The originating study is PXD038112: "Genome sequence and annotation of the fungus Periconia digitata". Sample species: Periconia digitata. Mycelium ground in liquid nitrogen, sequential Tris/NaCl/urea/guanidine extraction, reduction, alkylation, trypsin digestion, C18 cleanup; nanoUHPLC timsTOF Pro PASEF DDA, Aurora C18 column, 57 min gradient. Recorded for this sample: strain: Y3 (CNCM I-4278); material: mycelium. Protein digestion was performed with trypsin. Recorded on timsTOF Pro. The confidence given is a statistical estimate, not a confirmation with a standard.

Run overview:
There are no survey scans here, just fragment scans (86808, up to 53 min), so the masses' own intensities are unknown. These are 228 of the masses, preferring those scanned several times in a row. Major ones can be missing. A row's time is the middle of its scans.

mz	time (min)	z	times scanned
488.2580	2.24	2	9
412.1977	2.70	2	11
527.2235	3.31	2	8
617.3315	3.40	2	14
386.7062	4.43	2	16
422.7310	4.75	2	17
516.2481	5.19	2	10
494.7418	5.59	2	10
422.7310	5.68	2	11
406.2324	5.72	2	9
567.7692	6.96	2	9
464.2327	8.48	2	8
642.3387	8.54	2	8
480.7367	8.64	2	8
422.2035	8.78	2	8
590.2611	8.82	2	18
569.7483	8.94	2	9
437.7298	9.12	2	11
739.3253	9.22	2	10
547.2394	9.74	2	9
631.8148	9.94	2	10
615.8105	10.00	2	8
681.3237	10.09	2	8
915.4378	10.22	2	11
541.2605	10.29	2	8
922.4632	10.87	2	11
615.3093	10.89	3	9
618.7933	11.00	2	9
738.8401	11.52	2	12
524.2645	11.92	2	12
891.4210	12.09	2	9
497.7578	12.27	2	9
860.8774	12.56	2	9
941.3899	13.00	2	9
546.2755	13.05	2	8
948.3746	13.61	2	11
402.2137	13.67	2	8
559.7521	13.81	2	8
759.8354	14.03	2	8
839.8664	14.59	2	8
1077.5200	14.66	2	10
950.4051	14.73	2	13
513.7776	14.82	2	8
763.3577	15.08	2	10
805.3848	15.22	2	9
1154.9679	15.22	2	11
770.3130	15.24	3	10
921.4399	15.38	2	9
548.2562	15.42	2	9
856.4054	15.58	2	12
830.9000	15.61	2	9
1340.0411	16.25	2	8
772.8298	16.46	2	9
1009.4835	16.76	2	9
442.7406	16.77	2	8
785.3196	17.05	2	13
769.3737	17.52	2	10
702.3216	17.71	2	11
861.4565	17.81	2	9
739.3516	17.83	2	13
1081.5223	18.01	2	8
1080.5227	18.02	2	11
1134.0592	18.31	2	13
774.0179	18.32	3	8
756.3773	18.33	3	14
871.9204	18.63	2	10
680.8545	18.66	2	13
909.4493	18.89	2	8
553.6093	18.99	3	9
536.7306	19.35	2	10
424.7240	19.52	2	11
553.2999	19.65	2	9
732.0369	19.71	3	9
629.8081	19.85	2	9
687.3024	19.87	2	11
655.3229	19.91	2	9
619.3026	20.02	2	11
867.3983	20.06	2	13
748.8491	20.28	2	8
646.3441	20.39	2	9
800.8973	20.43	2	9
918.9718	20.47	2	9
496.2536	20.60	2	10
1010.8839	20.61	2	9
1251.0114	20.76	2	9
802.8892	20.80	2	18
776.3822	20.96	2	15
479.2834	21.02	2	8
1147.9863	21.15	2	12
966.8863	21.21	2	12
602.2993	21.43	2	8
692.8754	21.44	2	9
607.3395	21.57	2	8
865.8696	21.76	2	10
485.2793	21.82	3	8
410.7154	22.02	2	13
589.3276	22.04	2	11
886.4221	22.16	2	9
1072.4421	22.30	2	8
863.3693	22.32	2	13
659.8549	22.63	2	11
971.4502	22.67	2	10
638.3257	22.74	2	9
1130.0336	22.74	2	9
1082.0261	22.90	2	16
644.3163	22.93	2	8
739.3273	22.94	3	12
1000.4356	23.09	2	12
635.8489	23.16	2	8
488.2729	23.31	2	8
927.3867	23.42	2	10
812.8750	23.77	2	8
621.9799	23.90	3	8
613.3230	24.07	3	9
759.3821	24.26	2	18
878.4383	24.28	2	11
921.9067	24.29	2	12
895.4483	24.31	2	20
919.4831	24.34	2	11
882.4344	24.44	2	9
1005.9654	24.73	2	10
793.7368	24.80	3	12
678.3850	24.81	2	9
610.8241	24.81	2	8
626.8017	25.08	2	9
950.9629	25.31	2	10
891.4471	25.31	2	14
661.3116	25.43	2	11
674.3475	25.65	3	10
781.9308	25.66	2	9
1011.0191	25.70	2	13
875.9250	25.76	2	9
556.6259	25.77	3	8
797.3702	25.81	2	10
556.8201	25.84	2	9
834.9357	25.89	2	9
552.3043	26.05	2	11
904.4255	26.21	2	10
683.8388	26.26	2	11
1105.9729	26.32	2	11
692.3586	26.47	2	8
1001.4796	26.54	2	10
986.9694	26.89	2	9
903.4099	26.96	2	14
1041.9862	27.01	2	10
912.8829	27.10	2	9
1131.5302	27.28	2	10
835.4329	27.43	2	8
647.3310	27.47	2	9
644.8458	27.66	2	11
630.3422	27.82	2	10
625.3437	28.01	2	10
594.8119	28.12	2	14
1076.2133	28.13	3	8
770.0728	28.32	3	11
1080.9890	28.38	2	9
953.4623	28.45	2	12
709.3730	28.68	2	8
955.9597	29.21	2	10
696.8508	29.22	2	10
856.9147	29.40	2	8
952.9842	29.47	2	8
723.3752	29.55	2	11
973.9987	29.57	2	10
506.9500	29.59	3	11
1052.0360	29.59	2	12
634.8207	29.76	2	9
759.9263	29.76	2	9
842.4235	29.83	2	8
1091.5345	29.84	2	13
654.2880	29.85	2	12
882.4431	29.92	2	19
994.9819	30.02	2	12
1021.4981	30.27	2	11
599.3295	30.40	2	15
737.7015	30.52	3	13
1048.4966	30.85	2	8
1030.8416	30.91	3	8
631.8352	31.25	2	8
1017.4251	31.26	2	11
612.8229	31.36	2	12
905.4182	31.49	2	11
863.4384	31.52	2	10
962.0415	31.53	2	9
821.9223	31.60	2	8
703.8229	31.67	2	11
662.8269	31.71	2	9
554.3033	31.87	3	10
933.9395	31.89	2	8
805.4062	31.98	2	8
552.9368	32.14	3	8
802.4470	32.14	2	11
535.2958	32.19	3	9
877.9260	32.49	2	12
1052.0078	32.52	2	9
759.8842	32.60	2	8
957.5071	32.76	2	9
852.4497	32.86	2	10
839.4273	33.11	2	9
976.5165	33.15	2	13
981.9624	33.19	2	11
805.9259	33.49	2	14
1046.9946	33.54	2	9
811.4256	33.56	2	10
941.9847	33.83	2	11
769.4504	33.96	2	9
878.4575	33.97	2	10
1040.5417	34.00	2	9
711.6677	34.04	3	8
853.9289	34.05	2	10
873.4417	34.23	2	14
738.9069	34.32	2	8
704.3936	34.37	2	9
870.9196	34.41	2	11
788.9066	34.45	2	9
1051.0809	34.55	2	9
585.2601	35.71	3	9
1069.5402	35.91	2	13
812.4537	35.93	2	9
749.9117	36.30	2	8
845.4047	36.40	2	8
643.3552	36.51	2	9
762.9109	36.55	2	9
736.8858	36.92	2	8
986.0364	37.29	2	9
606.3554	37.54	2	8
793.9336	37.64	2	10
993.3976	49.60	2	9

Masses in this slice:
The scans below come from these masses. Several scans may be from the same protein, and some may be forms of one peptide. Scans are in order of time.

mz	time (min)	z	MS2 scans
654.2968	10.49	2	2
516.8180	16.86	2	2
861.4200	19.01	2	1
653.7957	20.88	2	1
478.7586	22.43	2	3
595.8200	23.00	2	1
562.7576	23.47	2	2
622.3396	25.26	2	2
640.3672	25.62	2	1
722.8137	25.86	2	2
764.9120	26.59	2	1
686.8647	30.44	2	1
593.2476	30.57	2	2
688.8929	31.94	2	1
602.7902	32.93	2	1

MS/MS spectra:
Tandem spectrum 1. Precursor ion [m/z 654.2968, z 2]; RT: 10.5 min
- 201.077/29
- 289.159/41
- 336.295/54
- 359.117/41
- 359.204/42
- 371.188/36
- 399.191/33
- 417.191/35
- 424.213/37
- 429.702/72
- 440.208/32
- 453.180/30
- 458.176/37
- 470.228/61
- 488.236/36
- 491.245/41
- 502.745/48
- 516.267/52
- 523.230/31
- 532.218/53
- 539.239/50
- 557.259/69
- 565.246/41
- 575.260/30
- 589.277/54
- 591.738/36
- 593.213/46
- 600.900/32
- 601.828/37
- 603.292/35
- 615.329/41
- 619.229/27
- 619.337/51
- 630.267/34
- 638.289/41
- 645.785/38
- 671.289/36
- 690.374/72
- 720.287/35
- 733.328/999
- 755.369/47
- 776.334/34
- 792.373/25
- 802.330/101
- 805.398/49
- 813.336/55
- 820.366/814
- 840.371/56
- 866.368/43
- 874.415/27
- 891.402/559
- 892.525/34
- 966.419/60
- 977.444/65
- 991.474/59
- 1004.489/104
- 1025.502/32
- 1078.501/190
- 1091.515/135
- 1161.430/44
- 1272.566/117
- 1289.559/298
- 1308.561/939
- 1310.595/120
Possible sequences: {"ESSLASPTSGDEK": 0.90}
Annotation: 399.191 = b4-H2O; 417.191 = b4; 470.228 = b5-H2O; 488.236 = b5; 502.745 = y10^2+; 557.259 = b6-H2O; 575.260 = b6; 645.785 = parent-NH3^2+; 733.328 = y7; 755.369 = b8-H2O; 820.366 = y8; 891.402 = y9; 1004.489 = y10; 1091.515 = y11

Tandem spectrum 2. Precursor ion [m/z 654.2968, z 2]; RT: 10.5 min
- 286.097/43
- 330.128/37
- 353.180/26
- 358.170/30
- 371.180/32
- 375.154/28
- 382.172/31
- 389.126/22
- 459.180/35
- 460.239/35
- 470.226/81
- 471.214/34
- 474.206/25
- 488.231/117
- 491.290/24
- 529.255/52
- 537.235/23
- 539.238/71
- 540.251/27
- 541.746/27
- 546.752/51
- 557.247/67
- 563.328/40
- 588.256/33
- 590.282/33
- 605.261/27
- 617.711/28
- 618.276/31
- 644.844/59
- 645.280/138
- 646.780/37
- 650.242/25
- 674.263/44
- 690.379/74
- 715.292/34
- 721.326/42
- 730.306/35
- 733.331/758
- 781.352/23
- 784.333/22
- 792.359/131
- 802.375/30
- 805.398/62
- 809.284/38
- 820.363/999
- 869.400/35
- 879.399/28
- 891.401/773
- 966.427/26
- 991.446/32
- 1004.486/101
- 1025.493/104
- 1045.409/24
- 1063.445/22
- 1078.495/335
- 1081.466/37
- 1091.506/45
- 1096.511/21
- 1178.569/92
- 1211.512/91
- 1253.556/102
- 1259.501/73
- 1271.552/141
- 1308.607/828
The same precursor as scan 1 and at about the same time. Shared peaks include scan 1's b5, y7, y8, y9, y10 and y11.
Possible sequences: {"ESSLASPTSGDEK": 0.99}
Annotation: 286.097 = b3-H2O; 389.126 = internal SGDE; 460.239 = a5; 470.226 = b5-H2O; 488.231 = b5; 557.247 = b6-H2O; 618.276 = y6-H2O; 733.331 = y7; 820.363 = y8; 891.401 = y9; 1004.486 = y10; 1091.506 = y11

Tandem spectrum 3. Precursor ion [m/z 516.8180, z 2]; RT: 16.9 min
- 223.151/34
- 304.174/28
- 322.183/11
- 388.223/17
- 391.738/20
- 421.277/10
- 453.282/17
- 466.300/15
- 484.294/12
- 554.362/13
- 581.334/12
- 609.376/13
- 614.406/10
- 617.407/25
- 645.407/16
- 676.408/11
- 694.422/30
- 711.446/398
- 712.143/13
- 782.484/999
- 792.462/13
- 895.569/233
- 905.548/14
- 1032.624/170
Possible sequences: {"HIAPILAAAR": 0.99}
Annotation: 223.151 = a2; 304.174 = b3-H2O; 322.183 = b3; 388.223 = y4; 391.738 = y8^2+; 466.300 = internal PILAA; 484.294 = y5-NH3; 614.406 = y6; 617.407 = a6; 645.407 = b6; 694.422 = y7-NH3; 711.446 = y7; 782.484 = y8; 895.569 = y9; 1032.624 = parent

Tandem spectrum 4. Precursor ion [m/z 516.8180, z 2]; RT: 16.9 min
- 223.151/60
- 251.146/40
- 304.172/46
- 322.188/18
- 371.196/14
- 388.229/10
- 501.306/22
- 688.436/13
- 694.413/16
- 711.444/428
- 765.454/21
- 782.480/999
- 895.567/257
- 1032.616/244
The same precursor as scan 3 and at about the same time. Shared peaks include that scan's b3, y4, y7, y8 and y9.
Possible sequences: {"HIAPILAAAR": 0.99}
Annotation: 223.151 = a2; 251.146 = b2; 304.172 = b3-H2O; 322.188 = b3; 371.196 = y4-NH3; 388.229 = y4; 501.306 = y5; 694.413 = y7-NH3; 711.444 = y7; 765.454 = y8-NH3; 782.480 = y8; 895.567 = y9; 1032.616 = parent

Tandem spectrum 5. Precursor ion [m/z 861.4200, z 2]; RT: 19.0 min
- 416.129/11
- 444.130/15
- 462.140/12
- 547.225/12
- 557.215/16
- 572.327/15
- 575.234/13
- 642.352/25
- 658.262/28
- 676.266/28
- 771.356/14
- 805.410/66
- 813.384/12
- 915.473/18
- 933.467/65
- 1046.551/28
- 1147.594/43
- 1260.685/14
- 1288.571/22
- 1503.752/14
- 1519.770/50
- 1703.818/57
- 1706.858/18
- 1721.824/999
Possible sequences: {"SDSGDITIQYAHTVSK": 0.99}
Annotation: 444.130 = b5-H2O; 462.140 = b5; 557.215 = b6-H2O; 575.234 = b6; 642.352 = y6; 658.262 = b7-H2O; 676.266 = b7; 771.356 = b8-H2O; 805.410 = y7; 915.473 = y8-H2O; 933.467 = y8; 1046.551 = y9; 1147.594 = y10; 1260.685 = y11; 1288.571 = b12; 1519.770 = y14; 1721.824 = parent

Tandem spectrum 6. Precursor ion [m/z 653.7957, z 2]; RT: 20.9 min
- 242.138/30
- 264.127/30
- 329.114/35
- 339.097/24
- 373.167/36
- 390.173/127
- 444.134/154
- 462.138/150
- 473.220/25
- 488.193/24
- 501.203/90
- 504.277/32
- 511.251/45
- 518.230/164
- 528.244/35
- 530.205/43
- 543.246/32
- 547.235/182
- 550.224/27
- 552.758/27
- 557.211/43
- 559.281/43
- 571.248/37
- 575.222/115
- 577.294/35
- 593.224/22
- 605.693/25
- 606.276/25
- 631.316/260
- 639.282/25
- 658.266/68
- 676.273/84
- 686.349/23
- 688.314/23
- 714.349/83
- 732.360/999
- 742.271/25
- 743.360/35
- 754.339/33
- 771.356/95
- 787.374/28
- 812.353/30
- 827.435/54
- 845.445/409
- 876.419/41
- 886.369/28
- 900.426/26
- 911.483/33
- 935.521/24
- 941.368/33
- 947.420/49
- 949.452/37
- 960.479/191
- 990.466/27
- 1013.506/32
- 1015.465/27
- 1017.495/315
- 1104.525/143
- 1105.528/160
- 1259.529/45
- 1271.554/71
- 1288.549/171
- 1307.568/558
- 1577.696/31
Against scan 5, this peptide measures about 415.25 Da lighter. The peaks in common include scan 5's b5, b6 and b7. Moved by the same mass: scan 5's y8 to 518.230 (y4 here), y9 to 631.316 (y5 here), y10 to 732.360 (y6 here), y11 to 845.445 (y7 here), y14 to 1104.525 (y10 here).
Possible sequences: {"SDSGDITIQYAH": 0.99}
Annotation: 373.167 = internal SGDI; 390.173 = y3; 444.134 = b5-H2O; 462.138 = b5; 501.203 = y4-NH3; 518.230 = y4; 547.235 = a6; 552.758 = y10^2+; 557.211 = b6-H2O; 575.222 = b6; 631.316 = y5; 658.266 = b7-H2O; 676.273 = b7; 714.349 = y6-H2O; 732.360 = y6; 771.356 = b8-H2O; 827.435 = y7-H2O; 845.445 = y7; 960.479 = y8; 1017.495 = y9; 1104.525 = y10; 1105.528 = y10 isotope

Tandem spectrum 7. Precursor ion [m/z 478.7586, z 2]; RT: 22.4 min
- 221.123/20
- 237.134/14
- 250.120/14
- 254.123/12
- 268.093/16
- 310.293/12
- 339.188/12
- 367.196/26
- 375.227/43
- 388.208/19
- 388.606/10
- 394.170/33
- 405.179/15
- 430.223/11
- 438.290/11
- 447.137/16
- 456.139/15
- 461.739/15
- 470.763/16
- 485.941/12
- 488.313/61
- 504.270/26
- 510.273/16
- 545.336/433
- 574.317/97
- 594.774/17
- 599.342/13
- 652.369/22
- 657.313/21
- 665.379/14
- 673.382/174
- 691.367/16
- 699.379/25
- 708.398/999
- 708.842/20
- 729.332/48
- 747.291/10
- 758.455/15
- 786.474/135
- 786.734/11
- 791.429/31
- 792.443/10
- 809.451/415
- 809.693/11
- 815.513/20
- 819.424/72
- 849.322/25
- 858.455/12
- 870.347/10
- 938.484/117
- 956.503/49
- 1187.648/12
Possible sequences: {"FTYGIVTR": 0.98}
Annotation: 394.170 = b3-H2O; 488.313 = y4; 545.336 = y5; 691.367 = y6-NH3; 708.398 = y6; 791.429 = y7-H2O; 809.451 = y7

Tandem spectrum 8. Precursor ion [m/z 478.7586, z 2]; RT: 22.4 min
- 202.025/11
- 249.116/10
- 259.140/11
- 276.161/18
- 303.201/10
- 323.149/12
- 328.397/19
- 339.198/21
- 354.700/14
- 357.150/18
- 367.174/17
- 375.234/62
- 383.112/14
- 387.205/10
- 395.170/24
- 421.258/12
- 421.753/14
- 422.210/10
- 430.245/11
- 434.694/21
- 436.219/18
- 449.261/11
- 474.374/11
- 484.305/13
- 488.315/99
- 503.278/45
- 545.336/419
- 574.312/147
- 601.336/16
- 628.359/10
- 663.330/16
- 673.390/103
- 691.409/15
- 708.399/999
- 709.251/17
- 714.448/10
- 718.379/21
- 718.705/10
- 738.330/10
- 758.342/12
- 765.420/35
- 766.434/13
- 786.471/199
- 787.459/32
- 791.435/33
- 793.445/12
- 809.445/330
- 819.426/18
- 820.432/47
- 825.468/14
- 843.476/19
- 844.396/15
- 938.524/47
Same precursor as scan 7 and at about the same time. The peaks in common include scan 7's y4, y5, y6 and y7.
Possible sequences: {"FTYGIVTR": 0.99}
Annotation: 259.140 = y2-NH3; 276.161 = y2; 354.700 = y6^2+; 375.234 = y3; 488.315 = y4; 545.336 = y5; 708.399 = y6; 791.435 = y7-H2O; 809.445 = y7

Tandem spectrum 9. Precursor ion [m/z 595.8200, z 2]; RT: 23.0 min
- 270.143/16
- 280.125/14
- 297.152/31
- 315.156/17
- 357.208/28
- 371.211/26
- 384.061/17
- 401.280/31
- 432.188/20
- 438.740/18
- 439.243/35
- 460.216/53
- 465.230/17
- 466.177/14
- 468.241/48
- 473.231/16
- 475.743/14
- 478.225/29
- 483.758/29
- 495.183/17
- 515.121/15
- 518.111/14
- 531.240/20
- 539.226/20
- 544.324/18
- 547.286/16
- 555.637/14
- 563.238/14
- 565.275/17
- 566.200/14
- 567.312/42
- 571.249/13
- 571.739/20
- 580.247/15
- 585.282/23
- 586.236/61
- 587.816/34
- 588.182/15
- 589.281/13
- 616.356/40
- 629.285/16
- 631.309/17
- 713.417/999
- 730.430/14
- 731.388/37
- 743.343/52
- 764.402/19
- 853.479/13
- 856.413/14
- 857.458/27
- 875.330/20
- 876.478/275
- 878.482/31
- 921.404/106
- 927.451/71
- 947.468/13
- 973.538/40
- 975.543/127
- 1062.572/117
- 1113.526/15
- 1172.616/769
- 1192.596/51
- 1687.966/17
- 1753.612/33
Possible sequences: {"QSVYPADIAVK": 0.99}
Annotation: 297.152 = b3-H2O; 357.208 = y7^2+; 438.740 = y8^2+; 460.216 = b4-H2O; 468.241 = internal PADIA; 478.225 = b4; 567.312 = internal PADIAV; 616.356 = y6; 629.285 = b6-NH3; 713.417 = y7; 743.343 = b7-H2O; 856.413 = b8-H2O; 876.478 = y8; 927.451 = b9-H2O; 975.543 = y9; 1062.572 = y10

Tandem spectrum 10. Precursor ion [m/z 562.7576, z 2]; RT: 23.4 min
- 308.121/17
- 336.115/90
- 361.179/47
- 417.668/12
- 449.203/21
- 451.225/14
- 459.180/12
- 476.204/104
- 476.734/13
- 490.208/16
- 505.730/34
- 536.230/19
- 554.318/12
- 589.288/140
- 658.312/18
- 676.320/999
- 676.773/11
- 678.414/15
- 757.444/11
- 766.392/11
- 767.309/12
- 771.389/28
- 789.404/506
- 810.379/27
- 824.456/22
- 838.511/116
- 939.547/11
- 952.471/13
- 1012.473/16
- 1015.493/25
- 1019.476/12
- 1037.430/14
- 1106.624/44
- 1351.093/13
Possible sequences: {"DGYISIDGER": 0.99}
Annotation: 308.121 = a3; 336.115 = b3; 361.179 = y3; 449.203 = b4; 459.180 = y4-NH3; 476.204 = y4; 476.734 = y8^2+; 536.230 = b5; 589.288 = y5; 658.312 = y6-H2O; 676.320 = y6; 771.389 = y7-H2O; 789.404 = y7; 952.471 = y8

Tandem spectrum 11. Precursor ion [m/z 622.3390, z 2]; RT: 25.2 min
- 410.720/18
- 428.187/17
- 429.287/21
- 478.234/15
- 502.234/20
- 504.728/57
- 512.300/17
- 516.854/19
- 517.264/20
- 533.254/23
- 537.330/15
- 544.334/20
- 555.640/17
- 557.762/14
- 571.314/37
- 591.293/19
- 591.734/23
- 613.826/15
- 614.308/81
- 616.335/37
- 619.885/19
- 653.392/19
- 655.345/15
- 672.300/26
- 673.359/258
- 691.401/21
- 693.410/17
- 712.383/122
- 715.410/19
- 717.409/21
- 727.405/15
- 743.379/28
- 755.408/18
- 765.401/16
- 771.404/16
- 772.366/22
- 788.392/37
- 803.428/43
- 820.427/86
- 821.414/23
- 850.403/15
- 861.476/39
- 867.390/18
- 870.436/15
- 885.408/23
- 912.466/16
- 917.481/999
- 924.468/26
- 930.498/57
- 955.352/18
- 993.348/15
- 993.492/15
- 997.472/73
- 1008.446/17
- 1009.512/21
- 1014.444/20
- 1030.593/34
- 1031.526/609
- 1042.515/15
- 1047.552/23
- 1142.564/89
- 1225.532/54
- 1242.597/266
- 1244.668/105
Possible sequences: {"LVNPFGGQGGAVK": 0.99}
Annotation: 410.720 = y9^2+; 571.314 = b5; 613.826 = parent-NH3^2+; 616.335 = y7; 673.359 = y8; 820.427 = y9; 870.436 = b9; 917.481 = y10; 1031.526 = y11

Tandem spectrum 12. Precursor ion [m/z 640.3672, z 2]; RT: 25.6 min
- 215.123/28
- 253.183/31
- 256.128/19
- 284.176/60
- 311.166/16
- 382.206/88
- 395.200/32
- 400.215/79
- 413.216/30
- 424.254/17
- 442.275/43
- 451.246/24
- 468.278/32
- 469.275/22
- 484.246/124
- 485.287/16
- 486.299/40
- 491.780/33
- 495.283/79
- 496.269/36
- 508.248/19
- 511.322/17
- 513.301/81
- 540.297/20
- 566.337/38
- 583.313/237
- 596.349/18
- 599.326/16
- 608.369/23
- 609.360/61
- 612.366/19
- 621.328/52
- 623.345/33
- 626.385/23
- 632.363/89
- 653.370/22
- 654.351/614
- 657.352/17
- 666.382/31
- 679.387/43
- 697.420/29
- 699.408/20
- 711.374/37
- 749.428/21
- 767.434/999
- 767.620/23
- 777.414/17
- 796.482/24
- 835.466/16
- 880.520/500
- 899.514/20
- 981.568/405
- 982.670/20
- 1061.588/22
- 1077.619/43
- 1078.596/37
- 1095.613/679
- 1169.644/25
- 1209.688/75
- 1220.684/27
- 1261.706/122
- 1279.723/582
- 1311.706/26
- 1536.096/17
Possible sequences: {"AINTLLAVAEHK": 0.99}
Annotation: 284.176 = y2; 382.206 = b4-H2O; 395.200 = y3-H2O; 400.215 = b4; 413.216 = y3; 484.246 = y4; 495.283 = b5-H2O; 496.269 = b5-NH3; 513.301 = b5; 583.313 = y5; 596.349 = y11-NH3^2+; 608.369 = b6-H2O; 609.360 = b6-NH3; 626.385 = b6; 654.351 = y6; 697.420 = b7; 749.428 = y7-H2O; 767.434 = y7; 796.482 = b8; 880.520 = y8; 981.568 = y9; 1077.619 = y10-H2O; 1078.596 = y10-NH3; 1095.613 = y10; 1279.723 = parent

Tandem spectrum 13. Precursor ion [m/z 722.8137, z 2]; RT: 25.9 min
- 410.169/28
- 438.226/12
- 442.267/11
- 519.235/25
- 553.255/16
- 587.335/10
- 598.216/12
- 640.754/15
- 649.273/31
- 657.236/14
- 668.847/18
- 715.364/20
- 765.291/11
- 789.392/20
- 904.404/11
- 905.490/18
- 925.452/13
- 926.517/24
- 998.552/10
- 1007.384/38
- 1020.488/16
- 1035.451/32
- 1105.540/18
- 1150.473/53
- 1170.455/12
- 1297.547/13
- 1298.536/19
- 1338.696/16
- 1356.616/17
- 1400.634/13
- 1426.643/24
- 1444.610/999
Possible sequences: {"FFDMDHVDYQK": 0.99}
Annotation: 410.169 = b3; 438.226 = y3; 553.255 = y4; 640.754 = b10-H2O^2+; 649.273 = y10^2+; 789.392 = y6; 904.404 = y7; 1007.384 = b8; 1035.451 = y8; 1150.473 = y9; 1170.455 = b9; 1297.547 = y10; 1298.536 = b10; 1444.610 = parent

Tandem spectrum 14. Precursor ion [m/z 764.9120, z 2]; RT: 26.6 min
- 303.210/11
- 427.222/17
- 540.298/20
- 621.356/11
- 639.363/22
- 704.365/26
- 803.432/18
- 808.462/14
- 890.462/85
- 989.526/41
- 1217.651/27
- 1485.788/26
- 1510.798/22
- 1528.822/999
Possible sequences: {"TPLDLVSVTQGDKR": 0.99}
Annotation: 303.210 = y2; 427.222 = b4; 540.298 = b5; 621.356 = b6-H2O; 639.363 = b6; 704.365 = y6; 803.432 = y7; 890.462 = y8; 989.526 = y9; 1217.651 = y11; 1528.822 = parent

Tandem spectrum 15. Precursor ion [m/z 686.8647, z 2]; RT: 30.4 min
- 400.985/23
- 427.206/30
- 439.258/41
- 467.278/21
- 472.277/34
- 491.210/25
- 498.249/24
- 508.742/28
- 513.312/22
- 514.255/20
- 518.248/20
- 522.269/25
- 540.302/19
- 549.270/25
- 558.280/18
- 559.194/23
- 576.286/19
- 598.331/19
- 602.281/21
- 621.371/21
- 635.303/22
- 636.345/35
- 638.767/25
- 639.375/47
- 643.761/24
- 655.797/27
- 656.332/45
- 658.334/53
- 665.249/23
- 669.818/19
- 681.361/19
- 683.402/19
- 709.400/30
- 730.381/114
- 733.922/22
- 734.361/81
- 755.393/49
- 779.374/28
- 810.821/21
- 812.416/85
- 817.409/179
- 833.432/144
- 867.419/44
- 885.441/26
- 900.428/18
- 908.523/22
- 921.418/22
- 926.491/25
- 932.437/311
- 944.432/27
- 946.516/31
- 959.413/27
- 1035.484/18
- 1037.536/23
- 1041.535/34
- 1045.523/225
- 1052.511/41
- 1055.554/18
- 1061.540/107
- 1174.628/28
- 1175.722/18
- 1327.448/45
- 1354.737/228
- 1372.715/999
Compared with scan 14, the neutral mass is about 156.09 Da lighter. Shared peaks include scan 14's b5 and b6. Shifted by that mass: scan 14's y8 to 734.361 (y7 here), y9 to 833.432 (y8 here), y11 to 1061.540 (y10 here).
Possible sequences: {"TPLDLVSVTQGDK": 0.90}
Annotation: 522.269 = y10-H2O^2+; 540.302 = b5; 636.345 = y12^2+; 639.375 = b6; 734.361 = y7; 833.432 = y8; 946.516 = y9; 1037.536 = b10-NH3; 1061.540 = y10; 1174.628 = y11
Likely interfering peptide: ESIIDSADQALGR, charge 2, m/z 687.84; its peaks: 730.381 = y7; 817.409 = y8; 932.437 = y9; 1045.523 = y10

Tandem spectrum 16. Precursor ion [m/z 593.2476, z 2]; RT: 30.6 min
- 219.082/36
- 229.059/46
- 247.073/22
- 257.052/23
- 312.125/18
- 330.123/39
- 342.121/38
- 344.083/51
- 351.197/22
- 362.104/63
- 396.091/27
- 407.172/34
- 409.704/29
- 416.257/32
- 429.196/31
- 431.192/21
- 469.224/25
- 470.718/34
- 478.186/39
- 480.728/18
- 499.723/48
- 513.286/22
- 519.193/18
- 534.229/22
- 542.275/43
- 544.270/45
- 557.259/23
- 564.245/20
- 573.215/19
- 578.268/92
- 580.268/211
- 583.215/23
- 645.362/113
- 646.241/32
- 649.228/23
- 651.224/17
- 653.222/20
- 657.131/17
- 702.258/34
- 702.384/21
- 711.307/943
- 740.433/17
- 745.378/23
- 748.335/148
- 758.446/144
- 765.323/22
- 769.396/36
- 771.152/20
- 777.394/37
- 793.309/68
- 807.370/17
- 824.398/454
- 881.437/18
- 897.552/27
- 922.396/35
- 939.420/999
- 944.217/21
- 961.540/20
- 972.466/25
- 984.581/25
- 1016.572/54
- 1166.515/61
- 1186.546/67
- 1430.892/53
Possible sequences: {"DMDIMNDGFK": 0.99}
Annotation: 219.082 = a2; 229.059 = b2-H2O; 247.073 = b2; 344.083 = b3-H2O; 351.197 = y3; 362.104 = b3; 580.268 = y5; 702.258 = b6-H2O; 711.307 = y6; 807.370 = y7-NH3; 824.398 = y7; 922.396 = y8-NH3; 939.420 = y8

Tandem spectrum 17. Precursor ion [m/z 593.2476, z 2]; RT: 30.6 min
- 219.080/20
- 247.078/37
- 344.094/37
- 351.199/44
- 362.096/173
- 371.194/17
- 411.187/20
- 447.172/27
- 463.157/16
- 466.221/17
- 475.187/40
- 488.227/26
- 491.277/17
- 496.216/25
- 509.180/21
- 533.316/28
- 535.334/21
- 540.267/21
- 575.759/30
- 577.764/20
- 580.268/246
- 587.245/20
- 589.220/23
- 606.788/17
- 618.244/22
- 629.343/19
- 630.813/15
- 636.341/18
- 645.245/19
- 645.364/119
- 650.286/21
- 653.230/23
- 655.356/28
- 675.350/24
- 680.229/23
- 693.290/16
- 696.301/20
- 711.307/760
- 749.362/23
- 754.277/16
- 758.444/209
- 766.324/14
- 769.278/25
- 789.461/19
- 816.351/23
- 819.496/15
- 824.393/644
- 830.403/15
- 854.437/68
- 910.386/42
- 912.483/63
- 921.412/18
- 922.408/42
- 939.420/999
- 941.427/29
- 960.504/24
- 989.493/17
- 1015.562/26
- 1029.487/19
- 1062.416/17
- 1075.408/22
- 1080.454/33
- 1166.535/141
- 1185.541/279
Same precursor as scan 16 and at about the same time. Recurring here: that scan's b2, b3, y3, y5, y6, y7 and y8.
Possible sequences: {"DMDIMNDGFK": 0.99}
Annotation: 219.080 = a2; 247.078 = b2; 344.094 = b3-H2O; 351.199 = y3; 362.096 = b3; 466.221 = y4; 475.187 = b4; 580.268 = y5; 693.290 = y6-H2O; 711.307 = y6; 824.393 = y7; 921.412 = y8-H2O; 922.408 = y8-NH3; 939.420 = y8

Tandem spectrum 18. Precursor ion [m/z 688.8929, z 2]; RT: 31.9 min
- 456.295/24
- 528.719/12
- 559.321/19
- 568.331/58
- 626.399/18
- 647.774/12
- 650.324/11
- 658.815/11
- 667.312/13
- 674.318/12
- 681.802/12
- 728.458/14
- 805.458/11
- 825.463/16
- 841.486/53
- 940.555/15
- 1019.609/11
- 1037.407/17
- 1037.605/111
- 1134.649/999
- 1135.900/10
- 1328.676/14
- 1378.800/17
Possible sequences: {"ELPPVNTGLPALR": 0.99}
Annotation: 456.295 = y4; 559.321 = y11-NH3^2+; 626.399 = y6; 841.486 = y8; 940.555 = y9; 1019.609 = y10-H2O; 1037.605 = y10; 1134.649 = y11

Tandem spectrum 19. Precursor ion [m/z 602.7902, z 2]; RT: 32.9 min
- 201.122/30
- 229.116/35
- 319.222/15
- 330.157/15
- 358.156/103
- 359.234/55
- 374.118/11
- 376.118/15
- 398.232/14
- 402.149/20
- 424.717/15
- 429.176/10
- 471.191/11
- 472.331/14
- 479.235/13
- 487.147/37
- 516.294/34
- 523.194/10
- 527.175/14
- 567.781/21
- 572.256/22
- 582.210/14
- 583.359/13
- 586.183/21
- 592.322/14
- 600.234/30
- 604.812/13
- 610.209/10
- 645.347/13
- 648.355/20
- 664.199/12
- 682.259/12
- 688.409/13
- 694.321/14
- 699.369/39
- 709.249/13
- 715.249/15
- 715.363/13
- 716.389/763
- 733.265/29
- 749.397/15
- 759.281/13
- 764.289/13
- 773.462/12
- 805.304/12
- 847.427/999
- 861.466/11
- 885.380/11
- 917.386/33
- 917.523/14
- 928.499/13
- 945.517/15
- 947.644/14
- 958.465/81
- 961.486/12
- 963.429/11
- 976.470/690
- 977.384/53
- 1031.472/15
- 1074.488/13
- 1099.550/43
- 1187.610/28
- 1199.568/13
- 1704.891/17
Possible sequences: {"DLEMDEIALR": 0.99}
Annotation: 201.122 = a2; 229.116 = b2; 358.156 = b3; 359.234 = y3; 471.191 = b4-H2O; 715.249 = b6-H2O; 716.389 = y6; 733.265 = b6; 847.427 = y7; 917.386 = b8; 958.465 = y8-H2O; 976.470 = y8

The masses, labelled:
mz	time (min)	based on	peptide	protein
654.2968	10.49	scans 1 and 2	ESSLASPTSGDEK	Phosphatidic acid phosphatase type 2/haloperoxidase domain-containing protein (A0A9W4U2D5)
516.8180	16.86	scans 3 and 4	HIAPILAAAR	DAGKc domain-containing protein (A0A9W4U354)
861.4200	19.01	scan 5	SDSGDITIQYAHTVSK	DAGKc domain-containing protein (A0A9W4U354)
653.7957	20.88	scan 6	SDSGDITIQYAH	DAGKc domain-containing protein (A0A9W4U354)
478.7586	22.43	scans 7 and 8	FTYGIVTR	DAGKc domain-containing protein (A0A9W4U354)
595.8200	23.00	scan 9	QSVYPADIAVK	DAGKc domain-containing protein (A0A9W4U354)
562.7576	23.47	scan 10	DGYISIDGER	DAGKc domain-containing protein (A0A9W4U354)
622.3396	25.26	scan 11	LVNPFGGQGGAVK	DAGKc domain-containing protein (A0A9W4U354)
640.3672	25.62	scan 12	AINTLLAVAEHK	DAGKc domain-containing protein (A0A9W4U354)
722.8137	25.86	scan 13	FFDMDHVDYQK	DAGKc domain-containing protein (A0A9W4U354)
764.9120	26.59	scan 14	TPLDLVSVTQGDKR	DAGKc domain-containing protein (A0A9W4U354)
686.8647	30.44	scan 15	TPLDLVSVTQGDK	DAGKc domain-containing protein (A0A9W4U354)
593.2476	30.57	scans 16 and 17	DMDIMNDGFK	Phosphatidic acid phosphatase type 2/haloperoxidase domain-containing protein (A0A9W4U2D5)
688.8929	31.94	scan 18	ELPPVNTGLPALR	DAGKc domain-containing protein (A0A9W4U354)
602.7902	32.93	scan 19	DLEMDEIALR	Phosphatidic acid phosphatase type 2/haloperoxidase domain-containing protein (A0A9W4U2D5)

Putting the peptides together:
- Scans 1, 2, 16, 17 and 19: 3 peptides of Phosphatidic acid phosphatase type 2/haloperoxidase domain-containing protein (PDIGIT_LOCUS947, A0A9W4U2D5). These scans cover residues 179-188, 253-265 and 379-388 of its 398 residues.
- Scans 3, 4, 5, 6, 7, 8, 9, 10, 11, 12, 13, 14, 15 and 18: 12 peptides of DAGKc domain-containing protein (PDIGIT_LOCUS930, A0A9W4U354). These scans cover residues 93-108, 152-164, 169-178, 272-285, 315-322, 326-336, 364-376, 438-460 and 473-482 of its 512 residues.